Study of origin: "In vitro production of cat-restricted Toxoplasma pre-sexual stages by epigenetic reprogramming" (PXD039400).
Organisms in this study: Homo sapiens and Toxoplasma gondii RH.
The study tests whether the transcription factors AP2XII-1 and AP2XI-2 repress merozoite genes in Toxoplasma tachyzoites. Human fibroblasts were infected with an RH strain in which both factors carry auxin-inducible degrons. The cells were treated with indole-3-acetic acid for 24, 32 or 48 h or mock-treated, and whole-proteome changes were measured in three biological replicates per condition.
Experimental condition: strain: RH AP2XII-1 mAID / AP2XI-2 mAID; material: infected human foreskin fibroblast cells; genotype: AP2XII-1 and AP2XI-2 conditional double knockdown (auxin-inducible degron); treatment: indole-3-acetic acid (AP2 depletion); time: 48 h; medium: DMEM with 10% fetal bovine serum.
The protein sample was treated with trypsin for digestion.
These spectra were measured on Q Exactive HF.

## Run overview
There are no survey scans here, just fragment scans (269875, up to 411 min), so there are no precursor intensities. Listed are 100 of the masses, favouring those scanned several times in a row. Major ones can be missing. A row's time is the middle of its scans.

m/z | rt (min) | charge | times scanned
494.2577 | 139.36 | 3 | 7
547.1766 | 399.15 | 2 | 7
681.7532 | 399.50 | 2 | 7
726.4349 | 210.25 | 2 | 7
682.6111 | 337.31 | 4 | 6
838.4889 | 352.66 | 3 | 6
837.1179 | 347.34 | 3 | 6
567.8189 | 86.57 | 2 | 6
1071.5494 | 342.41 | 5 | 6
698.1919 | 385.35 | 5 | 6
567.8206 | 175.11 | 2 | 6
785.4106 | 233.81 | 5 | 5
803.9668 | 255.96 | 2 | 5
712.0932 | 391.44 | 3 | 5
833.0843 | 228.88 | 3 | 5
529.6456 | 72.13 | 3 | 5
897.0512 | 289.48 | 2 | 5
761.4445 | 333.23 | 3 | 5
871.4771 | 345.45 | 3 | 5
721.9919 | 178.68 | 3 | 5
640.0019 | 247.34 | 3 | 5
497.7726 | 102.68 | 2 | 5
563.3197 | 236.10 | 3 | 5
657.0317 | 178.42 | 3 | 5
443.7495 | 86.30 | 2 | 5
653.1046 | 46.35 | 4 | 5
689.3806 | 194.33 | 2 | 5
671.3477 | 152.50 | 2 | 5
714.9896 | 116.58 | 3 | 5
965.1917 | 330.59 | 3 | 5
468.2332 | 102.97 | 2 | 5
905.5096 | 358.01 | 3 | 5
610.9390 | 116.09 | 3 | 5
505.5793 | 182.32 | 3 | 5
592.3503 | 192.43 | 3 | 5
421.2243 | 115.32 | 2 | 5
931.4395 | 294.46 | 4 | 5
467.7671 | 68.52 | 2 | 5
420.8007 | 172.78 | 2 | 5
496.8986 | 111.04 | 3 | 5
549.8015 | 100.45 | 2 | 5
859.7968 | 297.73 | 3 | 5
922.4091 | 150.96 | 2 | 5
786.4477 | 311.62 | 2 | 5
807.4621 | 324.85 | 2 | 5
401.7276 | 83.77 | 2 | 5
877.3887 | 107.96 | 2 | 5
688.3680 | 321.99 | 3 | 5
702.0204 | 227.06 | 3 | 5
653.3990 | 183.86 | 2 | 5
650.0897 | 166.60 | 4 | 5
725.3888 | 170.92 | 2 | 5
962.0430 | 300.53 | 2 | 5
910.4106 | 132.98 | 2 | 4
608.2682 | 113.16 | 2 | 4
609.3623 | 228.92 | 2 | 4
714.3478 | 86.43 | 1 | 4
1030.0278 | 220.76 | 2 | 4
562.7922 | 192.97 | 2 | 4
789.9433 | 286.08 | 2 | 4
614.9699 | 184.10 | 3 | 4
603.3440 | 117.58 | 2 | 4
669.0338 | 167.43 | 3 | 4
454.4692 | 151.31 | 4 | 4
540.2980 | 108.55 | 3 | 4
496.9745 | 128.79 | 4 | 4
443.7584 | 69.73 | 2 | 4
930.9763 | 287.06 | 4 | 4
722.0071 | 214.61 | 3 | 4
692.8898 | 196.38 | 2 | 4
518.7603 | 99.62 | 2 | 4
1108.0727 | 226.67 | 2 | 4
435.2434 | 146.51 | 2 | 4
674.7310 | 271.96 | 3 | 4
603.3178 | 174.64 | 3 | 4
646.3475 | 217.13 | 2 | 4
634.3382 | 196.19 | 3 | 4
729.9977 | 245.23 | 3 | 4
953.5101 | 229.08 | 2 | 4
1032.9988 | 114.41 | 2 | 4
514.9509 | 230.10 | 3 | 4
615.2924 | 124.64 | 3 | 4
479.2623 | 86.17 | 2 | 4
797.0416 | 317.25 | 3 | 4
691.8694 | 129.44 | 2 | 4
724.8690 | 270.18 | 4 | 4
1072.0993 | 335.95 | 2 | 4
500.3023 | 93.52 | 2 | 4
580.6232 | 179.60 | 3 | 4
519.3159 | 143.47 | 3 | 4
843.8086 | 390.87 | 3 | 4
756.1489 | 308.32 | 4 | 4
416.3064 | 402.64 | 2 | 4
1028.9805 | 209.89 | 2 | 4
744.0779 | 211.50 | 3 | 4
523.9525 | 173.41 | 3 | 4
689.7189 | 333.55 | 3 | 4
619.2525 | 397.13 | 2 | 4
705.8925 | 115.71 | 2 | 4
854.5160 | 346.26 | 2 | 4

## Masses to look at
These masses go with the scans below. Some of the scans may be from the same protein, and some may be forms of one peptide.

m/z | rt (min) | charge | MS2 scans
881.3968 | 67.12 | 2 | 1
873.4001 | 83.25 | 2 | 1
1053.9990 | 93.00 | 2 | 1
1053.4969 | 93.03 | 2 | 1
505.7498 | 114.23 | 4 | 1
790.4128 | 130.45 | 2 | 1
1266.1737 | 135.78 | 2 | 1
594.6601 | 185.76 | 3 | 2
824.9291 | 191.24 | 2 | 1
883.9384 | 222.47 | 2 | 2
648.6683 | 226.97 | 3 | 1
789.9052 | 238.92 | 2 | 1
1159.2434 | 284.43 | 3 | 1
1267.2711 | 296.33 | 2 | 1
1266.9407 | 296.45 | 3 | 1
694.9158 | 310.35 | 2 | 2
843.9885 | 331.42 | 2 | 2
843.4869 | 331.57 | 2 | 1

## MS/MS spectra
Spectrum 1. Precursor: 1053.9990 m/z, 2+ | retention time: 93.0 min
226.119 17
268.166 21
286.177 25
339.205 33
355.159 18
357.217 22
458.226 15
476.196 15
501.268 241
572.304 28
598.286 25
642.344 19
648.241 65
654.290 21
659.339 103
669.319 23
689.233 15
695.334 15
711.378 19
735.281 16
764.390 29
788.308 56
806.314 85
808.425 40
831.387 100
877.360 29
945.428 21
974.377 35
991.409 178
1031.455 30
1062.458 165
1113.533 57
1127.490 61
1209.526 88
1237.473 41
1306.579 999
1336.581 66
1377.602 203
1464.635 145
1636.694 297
Candidate: LATALGDSAPFAC[Carbamidomethyl]GDSAPQEK isolated at M+1
Est. probability: 99%
Protein: ZPR1 zinc finger domain-containing protein (BN1205_069930, A0A125YM21, Toxoplasma gondii)
Assignments:
226.119: internal-PQ
268.166: b3-H2O
286.177: b3
339.205: b4-H2O
355.159: internal-PQE
357.217: b4
476.196: internal-PFAC[Carbamidomethyl]
501.268: y4
572.304: y5
642.344: b7
659.339: y6
711.378: b8-H2O
831.387: y8
974.377: y9-NH3
991.409: y9
1062.458: y10
1209.526: y11
1306.579: y12
1377.602: y13
1464.635: y14
1636.694: y16

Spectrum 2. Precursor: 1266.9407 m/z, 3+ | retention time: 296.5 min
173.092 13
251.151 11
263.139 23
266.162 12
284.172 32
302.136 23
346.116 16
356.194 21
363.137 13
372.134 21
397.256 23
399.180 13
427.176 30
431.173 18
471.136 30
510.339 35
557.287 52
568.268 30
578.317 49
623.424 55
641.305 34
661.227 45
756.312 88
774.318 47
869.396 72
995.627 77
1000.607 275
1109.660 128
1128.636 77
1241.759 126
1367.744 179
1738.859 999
Candidate: TAEEDDLLQNLTEVESLC[Carbamidomethyl]PNC[Carbamidomethyl]EENGTTLLLLHK
Est. probability: 90%
Protein: ZPR1 zinc finger domain-containing protein (BN1205_069930, A0A125YM21, Toxoplasma gondii)
Assignments:
173.092: b2
251.151: internal-LH
266.162: y2-H2O
284.172: y2
302.136: b3
356.194: internal-LQN
372.134: internal-C[Carbamidomethyl]PN
397.256: y3
431.173: b4
510.339: y4
623.424: y5
661.227: b6
756.312: b7-H2O
774.318: b7
869.396: b8-H2O
995.627: y9
1109.660: y10
1367.744: y12
1738.859: y15

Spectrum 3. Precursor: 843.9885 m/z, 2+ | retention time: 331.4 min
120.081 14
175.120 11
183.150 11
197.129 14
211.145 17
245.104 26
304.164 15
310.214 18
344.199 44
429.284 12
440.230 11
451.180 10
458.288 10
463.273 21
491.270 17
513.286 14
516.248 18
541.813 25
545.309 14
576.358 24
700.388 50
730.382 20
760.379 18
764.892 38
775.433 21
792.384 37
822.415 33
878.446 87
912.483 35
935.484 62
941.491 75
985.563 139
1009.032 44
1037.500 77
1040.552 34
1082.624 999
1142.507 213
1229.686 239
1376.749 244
Candidate: IPVFFPPSLASEILR isolated at M+1
Est. probability: 90%
Protein: Spc97 / Spc98 family domain-containing protein (BN1205_094210, B6KA81, Toxoplasma gondii)
Assignments:
120.081: imm. F
175.120: y1
183.150: a2
197.129: internal-PV
211.145: b2
310.214: b3
344.199: internal-PVF
541.813: y10++
985.563: y9
1082.624: y10
1229.686: y11
1376.749: y12

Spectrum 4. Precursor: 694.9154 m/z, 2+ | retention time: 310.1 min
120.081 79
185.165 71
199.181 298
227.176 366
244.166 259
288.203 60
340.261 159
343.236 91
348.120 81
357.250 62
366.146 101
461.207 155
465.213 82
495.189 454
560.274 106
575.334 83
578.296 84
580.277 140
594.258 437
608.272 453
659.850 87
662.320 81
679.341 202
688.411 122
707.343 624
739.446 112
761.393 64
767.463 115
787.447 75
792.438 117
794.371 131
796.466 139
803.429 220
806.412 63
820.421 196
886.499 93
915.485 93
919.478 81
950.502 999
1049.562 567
Candidate: LLLVFW[Dioxidation]EIVPK
Est. probability: 85%
Protein: Coatomer subunit beta (COPB1, P53618, Homo sapiens)
Assignments:
120.081: imm. F
199.181: a2
227.176: b2
244.166: y2
340.261: b3
343.236: y3
348.120: internal-W[Dioxidation]E
366.146: internal-FW[Dioxidation]
461.207: internal-W[Dioxidation]EI
465.213: internal-VFW[Dioxidation]
495.189: internal-FW[Dioxidation]E
560.274: internal-W[Dioxidation]EIV
578.296: internal-LVFW[Dioxidation]
594.258: internal-VFW[Dioxidation]E
608.272: internal-FW[Dioxidation]EI
803.429: y6
950.502: y7
1049.562: y8

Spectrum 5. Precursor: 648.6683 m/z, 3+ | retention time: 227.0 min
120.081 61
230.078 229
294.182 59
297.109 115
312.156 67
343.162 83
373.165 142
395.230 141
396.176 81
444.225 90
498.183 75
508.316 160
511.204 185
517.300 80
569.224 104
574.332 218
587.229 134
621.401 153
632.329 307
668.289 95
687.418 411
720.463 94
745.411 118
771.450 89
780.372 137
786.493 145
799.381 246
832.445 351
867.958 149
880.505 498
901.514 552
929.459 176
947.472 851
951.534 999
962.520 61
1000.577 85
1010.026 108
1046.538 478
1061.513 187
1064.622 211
Candidate: EAEEGAVLVVDSIDEQLK
Est. probability: 90%
Protein: ZPR1 zinc finger domain-containing protein (BN1205_069930, A0A125YM21, Toxoplasma gondii)
Assignments:
498.183: b5-H2O
517.300: y4
569.224: b6-H2O
587.229: b6
632.329: y5
668.289: b7-H2O
745.411: y6
799.381: b8
832.445: y7
929.459: y8-H2O
947.472: y8
1046.538: y9
Likely co-fragmented peptide: DNIAC[Carbamidomethyl]VILTFK/2 at m/z 647.35, with b2 230.078, y2 294.182, b3 343.162, y3 395.230, y4 508.316, y5 621.401, y6 720.463, y7 880.505, y8 951.534, y9 1064.622

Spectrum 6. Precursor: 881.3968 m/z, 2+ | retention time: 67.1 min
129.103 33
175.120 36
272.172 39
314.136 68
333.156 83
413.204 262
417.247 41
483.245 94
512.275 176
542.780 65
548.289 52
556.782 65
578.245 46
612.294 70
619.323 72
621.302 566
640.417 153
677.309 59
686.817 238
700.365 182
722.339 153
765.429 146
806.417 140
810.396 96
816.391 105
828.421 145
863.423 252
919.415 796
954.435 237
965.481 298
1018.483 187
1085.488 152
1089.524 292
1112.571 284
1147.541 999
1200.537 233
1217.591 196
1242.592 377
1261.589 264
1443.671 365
Candidate: M[Oxidation]PANANPEDFAAVEGGR
Est. probability: 90%
Protein: ZPR1 zinc finger domain-containing protein (BN1205_069930, A0A125YM21, Toxoplasma gondii)
Assignments:
175.120: y1
806.417: y8
1147.541: y11
1261.589: y12

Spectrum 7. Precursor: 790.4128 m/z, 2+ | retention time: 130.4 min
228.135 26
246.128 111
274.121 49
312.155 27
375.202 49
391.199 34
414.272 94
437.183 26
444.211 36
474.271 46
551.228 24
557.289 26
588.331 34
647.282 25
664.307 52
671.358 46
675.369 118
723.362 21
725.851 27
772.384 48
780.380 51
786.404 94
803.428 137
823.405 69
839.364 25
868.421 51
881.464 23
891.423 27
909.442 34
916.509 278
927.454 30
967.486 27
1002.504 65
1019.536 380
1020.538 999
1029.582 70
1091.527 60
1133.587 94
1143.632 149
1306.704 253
Candidate: C[Carbamidomethyl]IYNLLQSSSPAVK
Est. probability: 99%
Protein: Coatomer subunit beta (COPB1, P53618, Homo sapiens)
Assignments:
246.128: a2
274.121: b2
391.199: internal-IYN
414.272: y4
437.183: b3
551.228: b4
588.331: y6
647.282: b5-NH3
664.307: b5
675.369: y7
786.404: y8-NH3
803.428: y8
916.509: y9
1029.582: y10
1143.632: y11
1306.704: y12

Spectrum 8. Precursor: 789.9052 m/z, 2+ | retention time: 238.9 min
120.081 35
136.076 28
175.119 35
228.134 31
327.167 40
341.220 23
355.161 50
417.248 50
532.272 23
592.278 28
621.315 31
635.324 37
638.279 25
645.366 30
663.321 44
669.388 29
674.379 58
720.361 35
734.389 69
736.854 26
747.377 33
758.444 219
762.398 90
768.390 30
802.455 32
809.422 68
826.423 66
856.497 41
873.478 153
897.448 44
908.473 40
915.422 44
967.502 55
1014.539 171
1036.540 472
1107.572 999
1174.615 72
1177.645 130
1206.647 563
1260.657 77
Candidate: EGSVVAYDLLDELR
Est. probability: 99%
Protein: CRAL/TRIO domain-containing protein (BN1205_069420, B9PN86, Toxoplasma gondii)
Assignments:
136.076: imm. Y
175.119: y1
355.161: b4-H2O
417.248: y3
532.272: y4
645.366: y5
758.444: y6
873.478: y7
1036.540: y8
1107.572: y9
1206.647: y10

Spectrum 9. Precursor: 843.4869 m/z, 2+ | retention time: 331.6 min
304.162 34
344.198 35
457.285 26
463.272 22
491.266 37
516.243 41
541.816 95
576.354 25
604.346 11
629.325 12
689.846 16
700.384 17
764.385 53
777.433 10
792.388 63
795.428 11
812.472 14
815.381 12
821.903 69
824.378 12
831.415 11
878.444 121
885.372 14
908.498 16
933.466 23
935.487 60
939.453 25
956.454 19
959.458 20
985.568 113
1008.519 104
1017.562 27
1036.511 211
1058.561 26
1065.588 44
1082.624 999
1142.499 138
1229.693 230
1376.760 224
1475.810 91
Candidate: IPVFFPPSLASEILR
Est. probability: 90%
Protein: Spc97 / Spc98 family domain-containing protein (BN1205_094210, B6KA81, Toxoplasma gondii)
Assignments:
344.198: internal-PVF
457.285: b4
491.266: internal-PVFF
541.816: y10++
576.354: a5
604.346: b5
985.568: y9
1065.588: y10-NH3
1082.624: y10
1229.693: y11
1376.760: y12

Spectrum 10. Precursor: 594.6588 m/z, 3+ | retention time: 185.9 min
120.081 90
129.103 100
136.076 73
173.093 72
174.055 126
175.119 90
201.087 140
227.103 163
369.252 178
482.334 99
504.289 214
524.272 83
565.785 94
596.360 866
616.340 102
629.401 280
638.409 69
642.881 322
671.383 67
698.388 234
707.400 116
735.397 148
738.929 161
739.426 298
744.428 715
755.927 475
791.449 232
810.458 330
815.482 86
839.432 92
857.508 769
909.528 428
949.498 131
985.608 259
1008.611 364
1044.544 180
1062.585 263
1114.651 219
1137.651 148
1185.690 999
Candidate: AEAPEVAEKIDEVILR
Est. probability: 99%
Protein: ZPR1 zinc finger domain-containing protein (BN1205_069930, A0A125YM21, Toxoplasma gondii)
Assignments:
173.093: a2
175.119: y1
201.087: b2
227.103: internal-PE
504.289: y13+++
629.401: y5
642.881: y11++
707.400: y12++
744.428: y6
755.927: y13++
791.449: y14++
857.508: y7
985.608: y8
1114.651: y9
1185.690: y10

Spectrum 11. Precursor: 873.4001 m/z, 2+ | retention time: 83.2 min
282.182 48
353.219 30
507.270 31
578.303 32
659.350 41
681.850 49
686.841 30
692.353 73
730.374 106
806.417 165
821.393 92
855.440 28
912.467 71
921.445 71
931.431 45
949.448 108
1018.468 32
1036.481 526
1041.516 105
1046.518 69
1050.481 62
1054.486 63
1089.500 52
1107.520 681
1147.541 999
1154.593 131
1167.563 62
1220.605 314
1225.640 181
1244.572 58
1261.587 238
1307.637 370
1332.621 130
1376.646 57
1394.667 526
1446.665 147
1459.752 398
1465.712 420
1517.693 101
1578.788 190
Against scan 6, the neutral mass is about 15.99 Da lighter. The peaks in common include that scan's y8, y11 and y12.
Candidate: MPANANPEDFAAVEGGR
Est. probability: 99%
Protein: ZPR1 zinc finger domain-containing protein (BN1205_069930, A0A125YM21, Toxoplasma gondii)
Assignments:
659.350: y7
806.417: y8
921.445: y9
1050.481: y10
1147.541: y11
1261.587: y12
1332.621: y13
1446.665: y14
1517.693: y15

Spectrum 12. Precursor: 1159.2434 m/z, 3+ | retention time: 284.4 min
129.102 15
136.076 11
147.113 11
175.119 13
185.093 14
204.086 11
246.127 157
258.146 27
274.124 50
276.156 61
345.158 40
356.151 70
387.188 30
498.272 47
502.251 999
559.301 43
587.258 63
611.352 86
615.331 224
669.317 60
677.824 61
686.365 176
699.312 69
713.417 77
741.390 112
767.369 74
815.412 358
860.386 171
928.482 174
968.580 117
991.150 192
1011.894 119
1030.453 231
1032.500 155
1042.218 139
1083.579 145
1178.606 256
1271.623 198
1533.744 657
Candidate: C[Carbamidomethyl]IAGETLDKPWTLILDDPSGNSYIEALPEEK isolated at M+1
Est. probability: 90%
Protein: ZPR1 zinc finger domain-containing protein (BN1205_069930, A0A125YM21, Toxoplasma gondii)
Assignments:
129.102: y1-H2O
136.076: imm. Y
147.113: y1
185.093: internal-PS
246.127: a2
258.146: y2-H2O
274.124: b2
276.156: y2
345.158: b3
387.188: y3-H2O
498.272: internal-PWTL
502.251: y4
611.352: internal-PWTLI
615.331: y5
677.824: b12-H2O++
686.365: y6
767.369: y14++
815.412: y7
860.386: b8
928.482: y8
1178.606: y10
1271.623: b11
1533.744: y14

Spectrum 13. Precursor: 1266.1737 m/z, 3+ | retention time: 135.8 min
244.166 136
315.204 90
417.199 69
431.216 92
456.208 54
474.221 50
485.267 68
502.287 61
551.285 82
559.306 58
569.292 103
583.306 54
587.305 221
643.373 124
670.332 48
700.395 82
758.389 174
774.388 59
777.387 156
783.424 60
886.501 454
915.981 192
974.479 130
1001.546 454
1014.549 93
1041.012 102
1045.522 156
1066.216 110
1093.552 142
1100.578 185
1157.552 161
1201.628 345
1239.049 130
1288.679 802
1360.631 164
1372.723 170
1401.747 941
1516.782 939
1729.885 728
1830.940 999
Candidate: not identified

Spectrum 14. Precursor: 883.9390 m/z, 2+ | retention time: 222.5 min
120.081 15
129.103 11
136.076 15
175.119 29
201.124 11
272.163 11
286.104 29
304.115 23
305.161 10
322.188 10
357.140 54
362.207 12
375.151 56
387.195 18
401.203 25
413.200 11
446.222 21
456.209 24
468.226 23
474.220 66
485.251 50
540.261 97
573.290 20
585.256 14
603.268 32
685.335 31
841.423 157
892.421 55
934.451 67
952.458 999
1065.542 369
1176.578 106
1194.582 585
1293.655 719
Candidate: SDTAVVEIPSLDFSMR
Est. probability: 99%
Protein: ZPR1 zinc finger domain-containing protein (BN1205_069930, A0A125YM21, Toxoplasma gondii)
Assignments:
120.081: imm. F
175.119: y1
201.124: internal-SL
272.163: internal-TAV
286.104: b3-H2O
304.115: b3
357.140: b4-H2O
375.151: b4
446.222: a5
456.209: b5-H2O
474.220: b5
540.261: y4
573.290: b6
934.451: y8-H2O
952.458: y8
1065.542: y9
1176.578: y10-H2O
1194.582: y10
1293.655: y11

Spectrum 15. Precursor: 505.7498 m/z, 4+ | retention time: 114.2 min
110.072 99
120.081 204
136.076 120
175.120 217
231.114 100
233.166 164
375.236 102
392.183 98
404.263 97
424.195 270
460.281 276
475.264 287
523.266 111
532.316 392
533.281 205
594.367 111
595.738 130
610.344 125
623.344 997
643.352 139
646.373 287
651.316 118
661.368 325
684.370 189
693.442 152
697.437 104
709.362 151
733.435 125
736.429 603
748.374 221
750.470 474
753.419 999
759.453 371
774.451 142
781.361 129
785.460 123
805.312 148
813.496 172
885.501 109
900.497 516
Candidate: RGMESDEKPELETGKGEK
Est. probability: 25%
Could also be: FQQDDAHIFC[Carbamidomethyl]RLDQVK [10%]
Protein: Uncharacterized protein (BN1205_007170, B9QCH6, Toxoplasma gondii), if the peptide is right
Assignments for the leading candidate:
748.374: y7
805.312: b7

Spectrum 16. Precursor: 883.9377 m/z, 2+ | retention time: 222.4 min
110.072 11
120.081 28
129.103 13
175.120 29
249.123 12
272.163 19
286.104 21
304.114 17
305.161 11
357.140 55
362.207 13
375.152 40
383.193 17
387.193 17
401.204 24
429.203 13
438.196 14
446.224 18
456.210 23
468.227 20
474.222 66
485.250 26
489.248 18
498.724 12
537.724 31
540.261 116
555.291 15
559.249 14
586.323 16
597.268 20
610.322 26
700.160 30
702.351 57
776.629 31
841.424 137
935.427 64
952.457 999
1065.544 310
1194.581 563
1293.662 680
Same precursor as scan 14 and at about the same time. The peaks in common include that scan's b4, b5, y1, y4, y8, y9, y10 and y11.
Candidate: SDTAVVEIPSLDFSMR
Est. probability: 99%
Protein: ZPR1 zinc finger domain-containing protein (BN1205_069930, A0A125YM21, Toxoplasma gondii)
Assignments:
120.081: imm. F
175.120: y1
272.163: internal-TAV
286.104: b3-H2O
304.114: b3
357.140: b4-H2O
375.152: b4
446.224: a5
456.210: b5-H2O
474.222: b5
540.261: y4
935.427: y8-NH3
952.457: y8
1065.544: y9
1194.581: y10
1293.662: y11

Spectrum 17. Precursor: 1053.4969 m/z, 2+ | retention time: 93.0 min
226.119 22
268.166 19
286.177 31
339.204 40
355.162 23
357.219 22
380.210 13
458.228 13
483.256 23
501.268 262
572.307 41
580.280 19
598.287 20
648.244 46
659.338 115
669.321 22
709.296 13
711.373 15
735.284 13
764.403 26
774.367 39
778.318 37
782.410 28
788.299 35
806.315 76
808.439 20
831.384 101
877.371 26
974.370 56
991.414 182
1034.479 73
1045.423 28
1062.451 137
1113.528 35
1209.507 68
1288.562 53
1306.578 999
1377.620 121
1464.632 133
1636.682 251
Candidate: LATALGDSAPFAC[Carbamidomethyl]GDSAPQEK
Est. probability: 99%
Protein: ZPR1 zinc finger domain-containing protein (BN1205_069930, A0A125YM21, Toxoplasma gondii)
Assignments:
226.119: internal-PQ
268.166: b3-H2O
286.177: b3
339.204: b4-H2O
355.162: internal-PQE
357.219: b4
483.256: y4-H2O
501.268: y4
572.307: y5
648.244: internal-PFAC[Carbamidomethyl]GD
659.338: y6
711.373: b8-H2O
774.367: y7
782.410: b9-H2O
831.384: y8
991.414: y9
1045.423: y10-NH3
1062.451: y10
1209.507: y11
1288.562: y12-H2O
1306.578: y12
1377.620: y13
1464.632: y14
1636.682: y16

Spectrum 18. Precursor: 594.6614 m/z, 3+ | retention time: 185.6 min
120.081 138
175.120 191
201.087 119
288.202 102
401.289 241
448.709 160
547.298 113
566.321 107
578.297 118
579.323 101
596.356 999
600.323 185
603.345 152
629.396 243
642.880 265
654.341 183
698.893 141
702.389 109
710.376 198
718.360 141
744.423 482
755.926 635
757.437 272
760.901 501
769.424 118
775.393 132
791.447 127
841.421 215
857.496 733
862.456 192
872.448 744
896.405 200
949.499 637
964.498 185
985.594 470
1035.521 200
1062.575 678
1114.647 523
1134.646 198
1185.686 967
The same precursor as scan 10 and at about the same time. Recurring here: that scan's y6, y7, y8, y9, y10, y11++, y13++ and y14++.
Candidate: AEAPEVAEKIDEVILR
Est. probability: 99%
Protein: ZPR1 zinc finger domain-containing protein (BN1205_069930, A0A125YM21, Toxoplasma gondii)
Assignments:
175.120: y1
201.087: b2
288.202: y2
401.289: y3
629.396: y5
642.880: y11++
698.893: y12-NH3++
744.423: y6
755.926: y13++
791.447: y14++
857.496: y7
985.594: y8
1114.647: y9
1185.686: y10

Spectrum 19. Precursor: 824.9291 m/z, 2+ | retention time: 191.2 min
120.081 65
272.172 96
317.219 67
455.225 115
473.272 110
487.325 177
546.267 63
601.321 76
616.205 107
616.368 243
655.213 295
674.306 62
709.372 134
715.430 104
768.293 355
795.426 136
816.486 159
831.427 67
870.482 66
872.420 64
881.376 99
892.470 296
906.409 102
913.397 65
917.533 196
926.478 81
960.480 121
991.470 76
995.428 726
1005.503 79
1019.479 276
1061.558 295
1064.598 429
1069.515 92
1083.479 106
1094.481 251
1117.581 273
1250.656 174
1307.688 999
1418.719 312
Candidate: GGVQGGEFTTVEGLLGK
Est. probability: 90%
Protein: ZPR1 zinc finger domain-containing protein (BN1205_069930, A0A125YM21, Toxoplasma gondii)
Assignments:
120.081: imm. F
317.219: y3
487.325: y5
616.368: y6
709.372: y14-H2O++
715.430: y7
816.486: y8
917.533: y9
1064.598: y10
1250.656: y12
1307.688: y13
1418.719: y14-NH3

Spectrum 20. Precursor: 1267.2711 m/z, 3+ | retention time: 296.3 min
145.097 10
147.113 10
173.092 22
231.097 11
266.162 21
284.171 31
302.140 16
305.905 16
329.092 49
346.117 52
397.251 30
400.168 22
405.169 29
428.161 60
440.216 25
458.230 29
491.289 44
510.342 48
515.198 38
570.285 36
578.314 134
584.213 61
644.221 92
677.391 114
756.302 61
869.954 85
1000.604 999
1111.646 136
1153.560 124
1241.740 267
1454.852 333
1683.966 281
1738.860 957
Candidate: TAEEDDLLQN[Deamidated]LTEVESLC[Carbamidomethyl]PNC[Carbamidomethyl]EENGTTLLLLHK
Est. probability: 35%
Could also be: TAEEDDLLQNLTEVESLC[Carbamidomethyl]PNC[Carbamidomethyl]EENGTTLLLLHK isolated at M+1 [15%]; TAEEDDLLQ[Deamidated]NLTEVESLC[Carbamidomethyl]PNC[Carbamidomethyl]EENGTTLLLLHK [10%]
Protein: ZPR1 zinc finger domain-containing protein (BN1205_069930, A0A125YM21, Toxoplasma gondii), if the peptide is right
Assignments for the leading candidate:
145.097: a2
147.113: y1
173.092: b2
266.162: y2-H2O
284.171: y2
302.140: b3
397.251: y3
510.342: y4
756.302: b7-H2O
869.954: y15++
1738.860: y15

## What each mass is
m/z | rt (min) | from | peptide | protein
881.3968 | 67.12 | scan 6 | M[Oxidation]PANANPEDFAAVEGGR | ZPR1 zinc finger domain-containing protein (A0A125YM21)
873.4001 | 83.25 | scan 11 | MPANANPEDFAAVEGGR | ZPR1 zinc finger domain-containing protein (A0A125YM21)
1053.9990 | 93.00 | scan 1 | LATALGDSAPFAC[Carbamidomethyl]GDSAPQEK isolated at M+1 | ZPR1 zinc finger domain-containing protein (A0A125YM21)
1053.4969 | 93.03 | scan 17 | LATALGDSAPFAC[Carbamidomethyl]GDSAPQEK | ZPR1 zinc finger domain-containing protein (A0A125YM21)
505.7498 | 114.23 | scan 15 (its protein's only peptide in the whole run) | RGMESDEKPELETGKGEK (only a guess) | Uncharacterized protein (B9QCH6), if the peptide is right (rests on one peptide)
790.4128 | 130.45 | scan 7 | C[Carbamidomethyl]IYNLLQSSSPAVK | COPB1
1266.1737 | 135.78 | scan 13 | unknown | -
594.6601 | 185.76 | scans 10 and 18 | AEAPEVAEKIDEVILR | ZPR1 zinc finger domain-containing protein (A0A125YM21)
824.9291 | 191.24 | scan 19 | GGVQGGEFTTVEGLLGK | ZPR1 zinc finger domain-containing protein (A0A125YM21)
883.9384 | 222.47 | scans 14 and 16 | SDTAVVEIPSLDFSMR | ZPR1 zinc finger domain-containing protein (A0A125YM21)
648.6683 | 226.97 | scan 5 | EAEEGAVLVVDSIDEQLK | ZPR1 zinc finger domain-containing protein (A0A125YM21)
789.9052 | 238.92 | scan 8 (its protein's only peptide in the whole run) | EGSVVAYDLLDELR | CRAL/TRIO domain-containing protein (B9PN86) (rests on one peptide)
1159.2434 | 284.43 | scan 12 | C[Carbamidomethyl]IAGETLDKPWTLILDDPSGNSYIEALPEEK isolated at M+1 | ZPR1 zinc finger domain-containing protein (A0A125YM21)
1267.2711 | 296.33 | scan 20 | TAEEDDLLQN[Deamidated]LTEVESLC[Carbamidomethyl]PNC[Carbamidomethyl]EENGTTLLLLHK (only a guess) | ZPR1 zinc finger domain-containing protein (A0A125YM21), if the peptide is right
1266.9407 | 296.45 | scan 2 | TAEEDDLLQNLTEVESLC[Carbamidomethyl]PNC[Carbamidomethyl]EENGTTLLLLHK | ZPR1 zinc finger domain-containing protein (A0A125YM21)
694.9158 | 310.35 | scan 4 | LLLVFW[Dioxidation]EIVPK | COPB1
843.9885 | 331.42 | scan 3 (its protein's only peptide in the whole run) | IPVFFPPSLASEILR isolated at M+1 | Spc97 / Spc98 family domain-containing protein (B6KA81) (rests on one peptide)
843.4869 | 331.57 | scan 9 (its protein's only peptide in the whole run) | IPVFFPPSLASEILR | Spc97 / Spc98 family domain-containing protein (B6KA81) (rests on one peptide)

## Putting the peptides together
- Scans 1, 2, 5, 6, 10, 11, 12, 14, 16, 17, 18 and 19: 8 peptides of ZPR1 zinc finger domain-containing protein (BN1205_069930, A0A125YM21, Toxoplasma gondii). These scans cover residues 27-59, 159-174, 178-208, 216-232, 383-436 and 530-547 of its 568 residues. Scan 20 may belong here too.
- Scans 4 and 7: 2 peptides of Coatomer subunit beta (COPB1, P53618, Homo sapiens). These scans cover residues 77-87 and 248-261 of its 953 residues.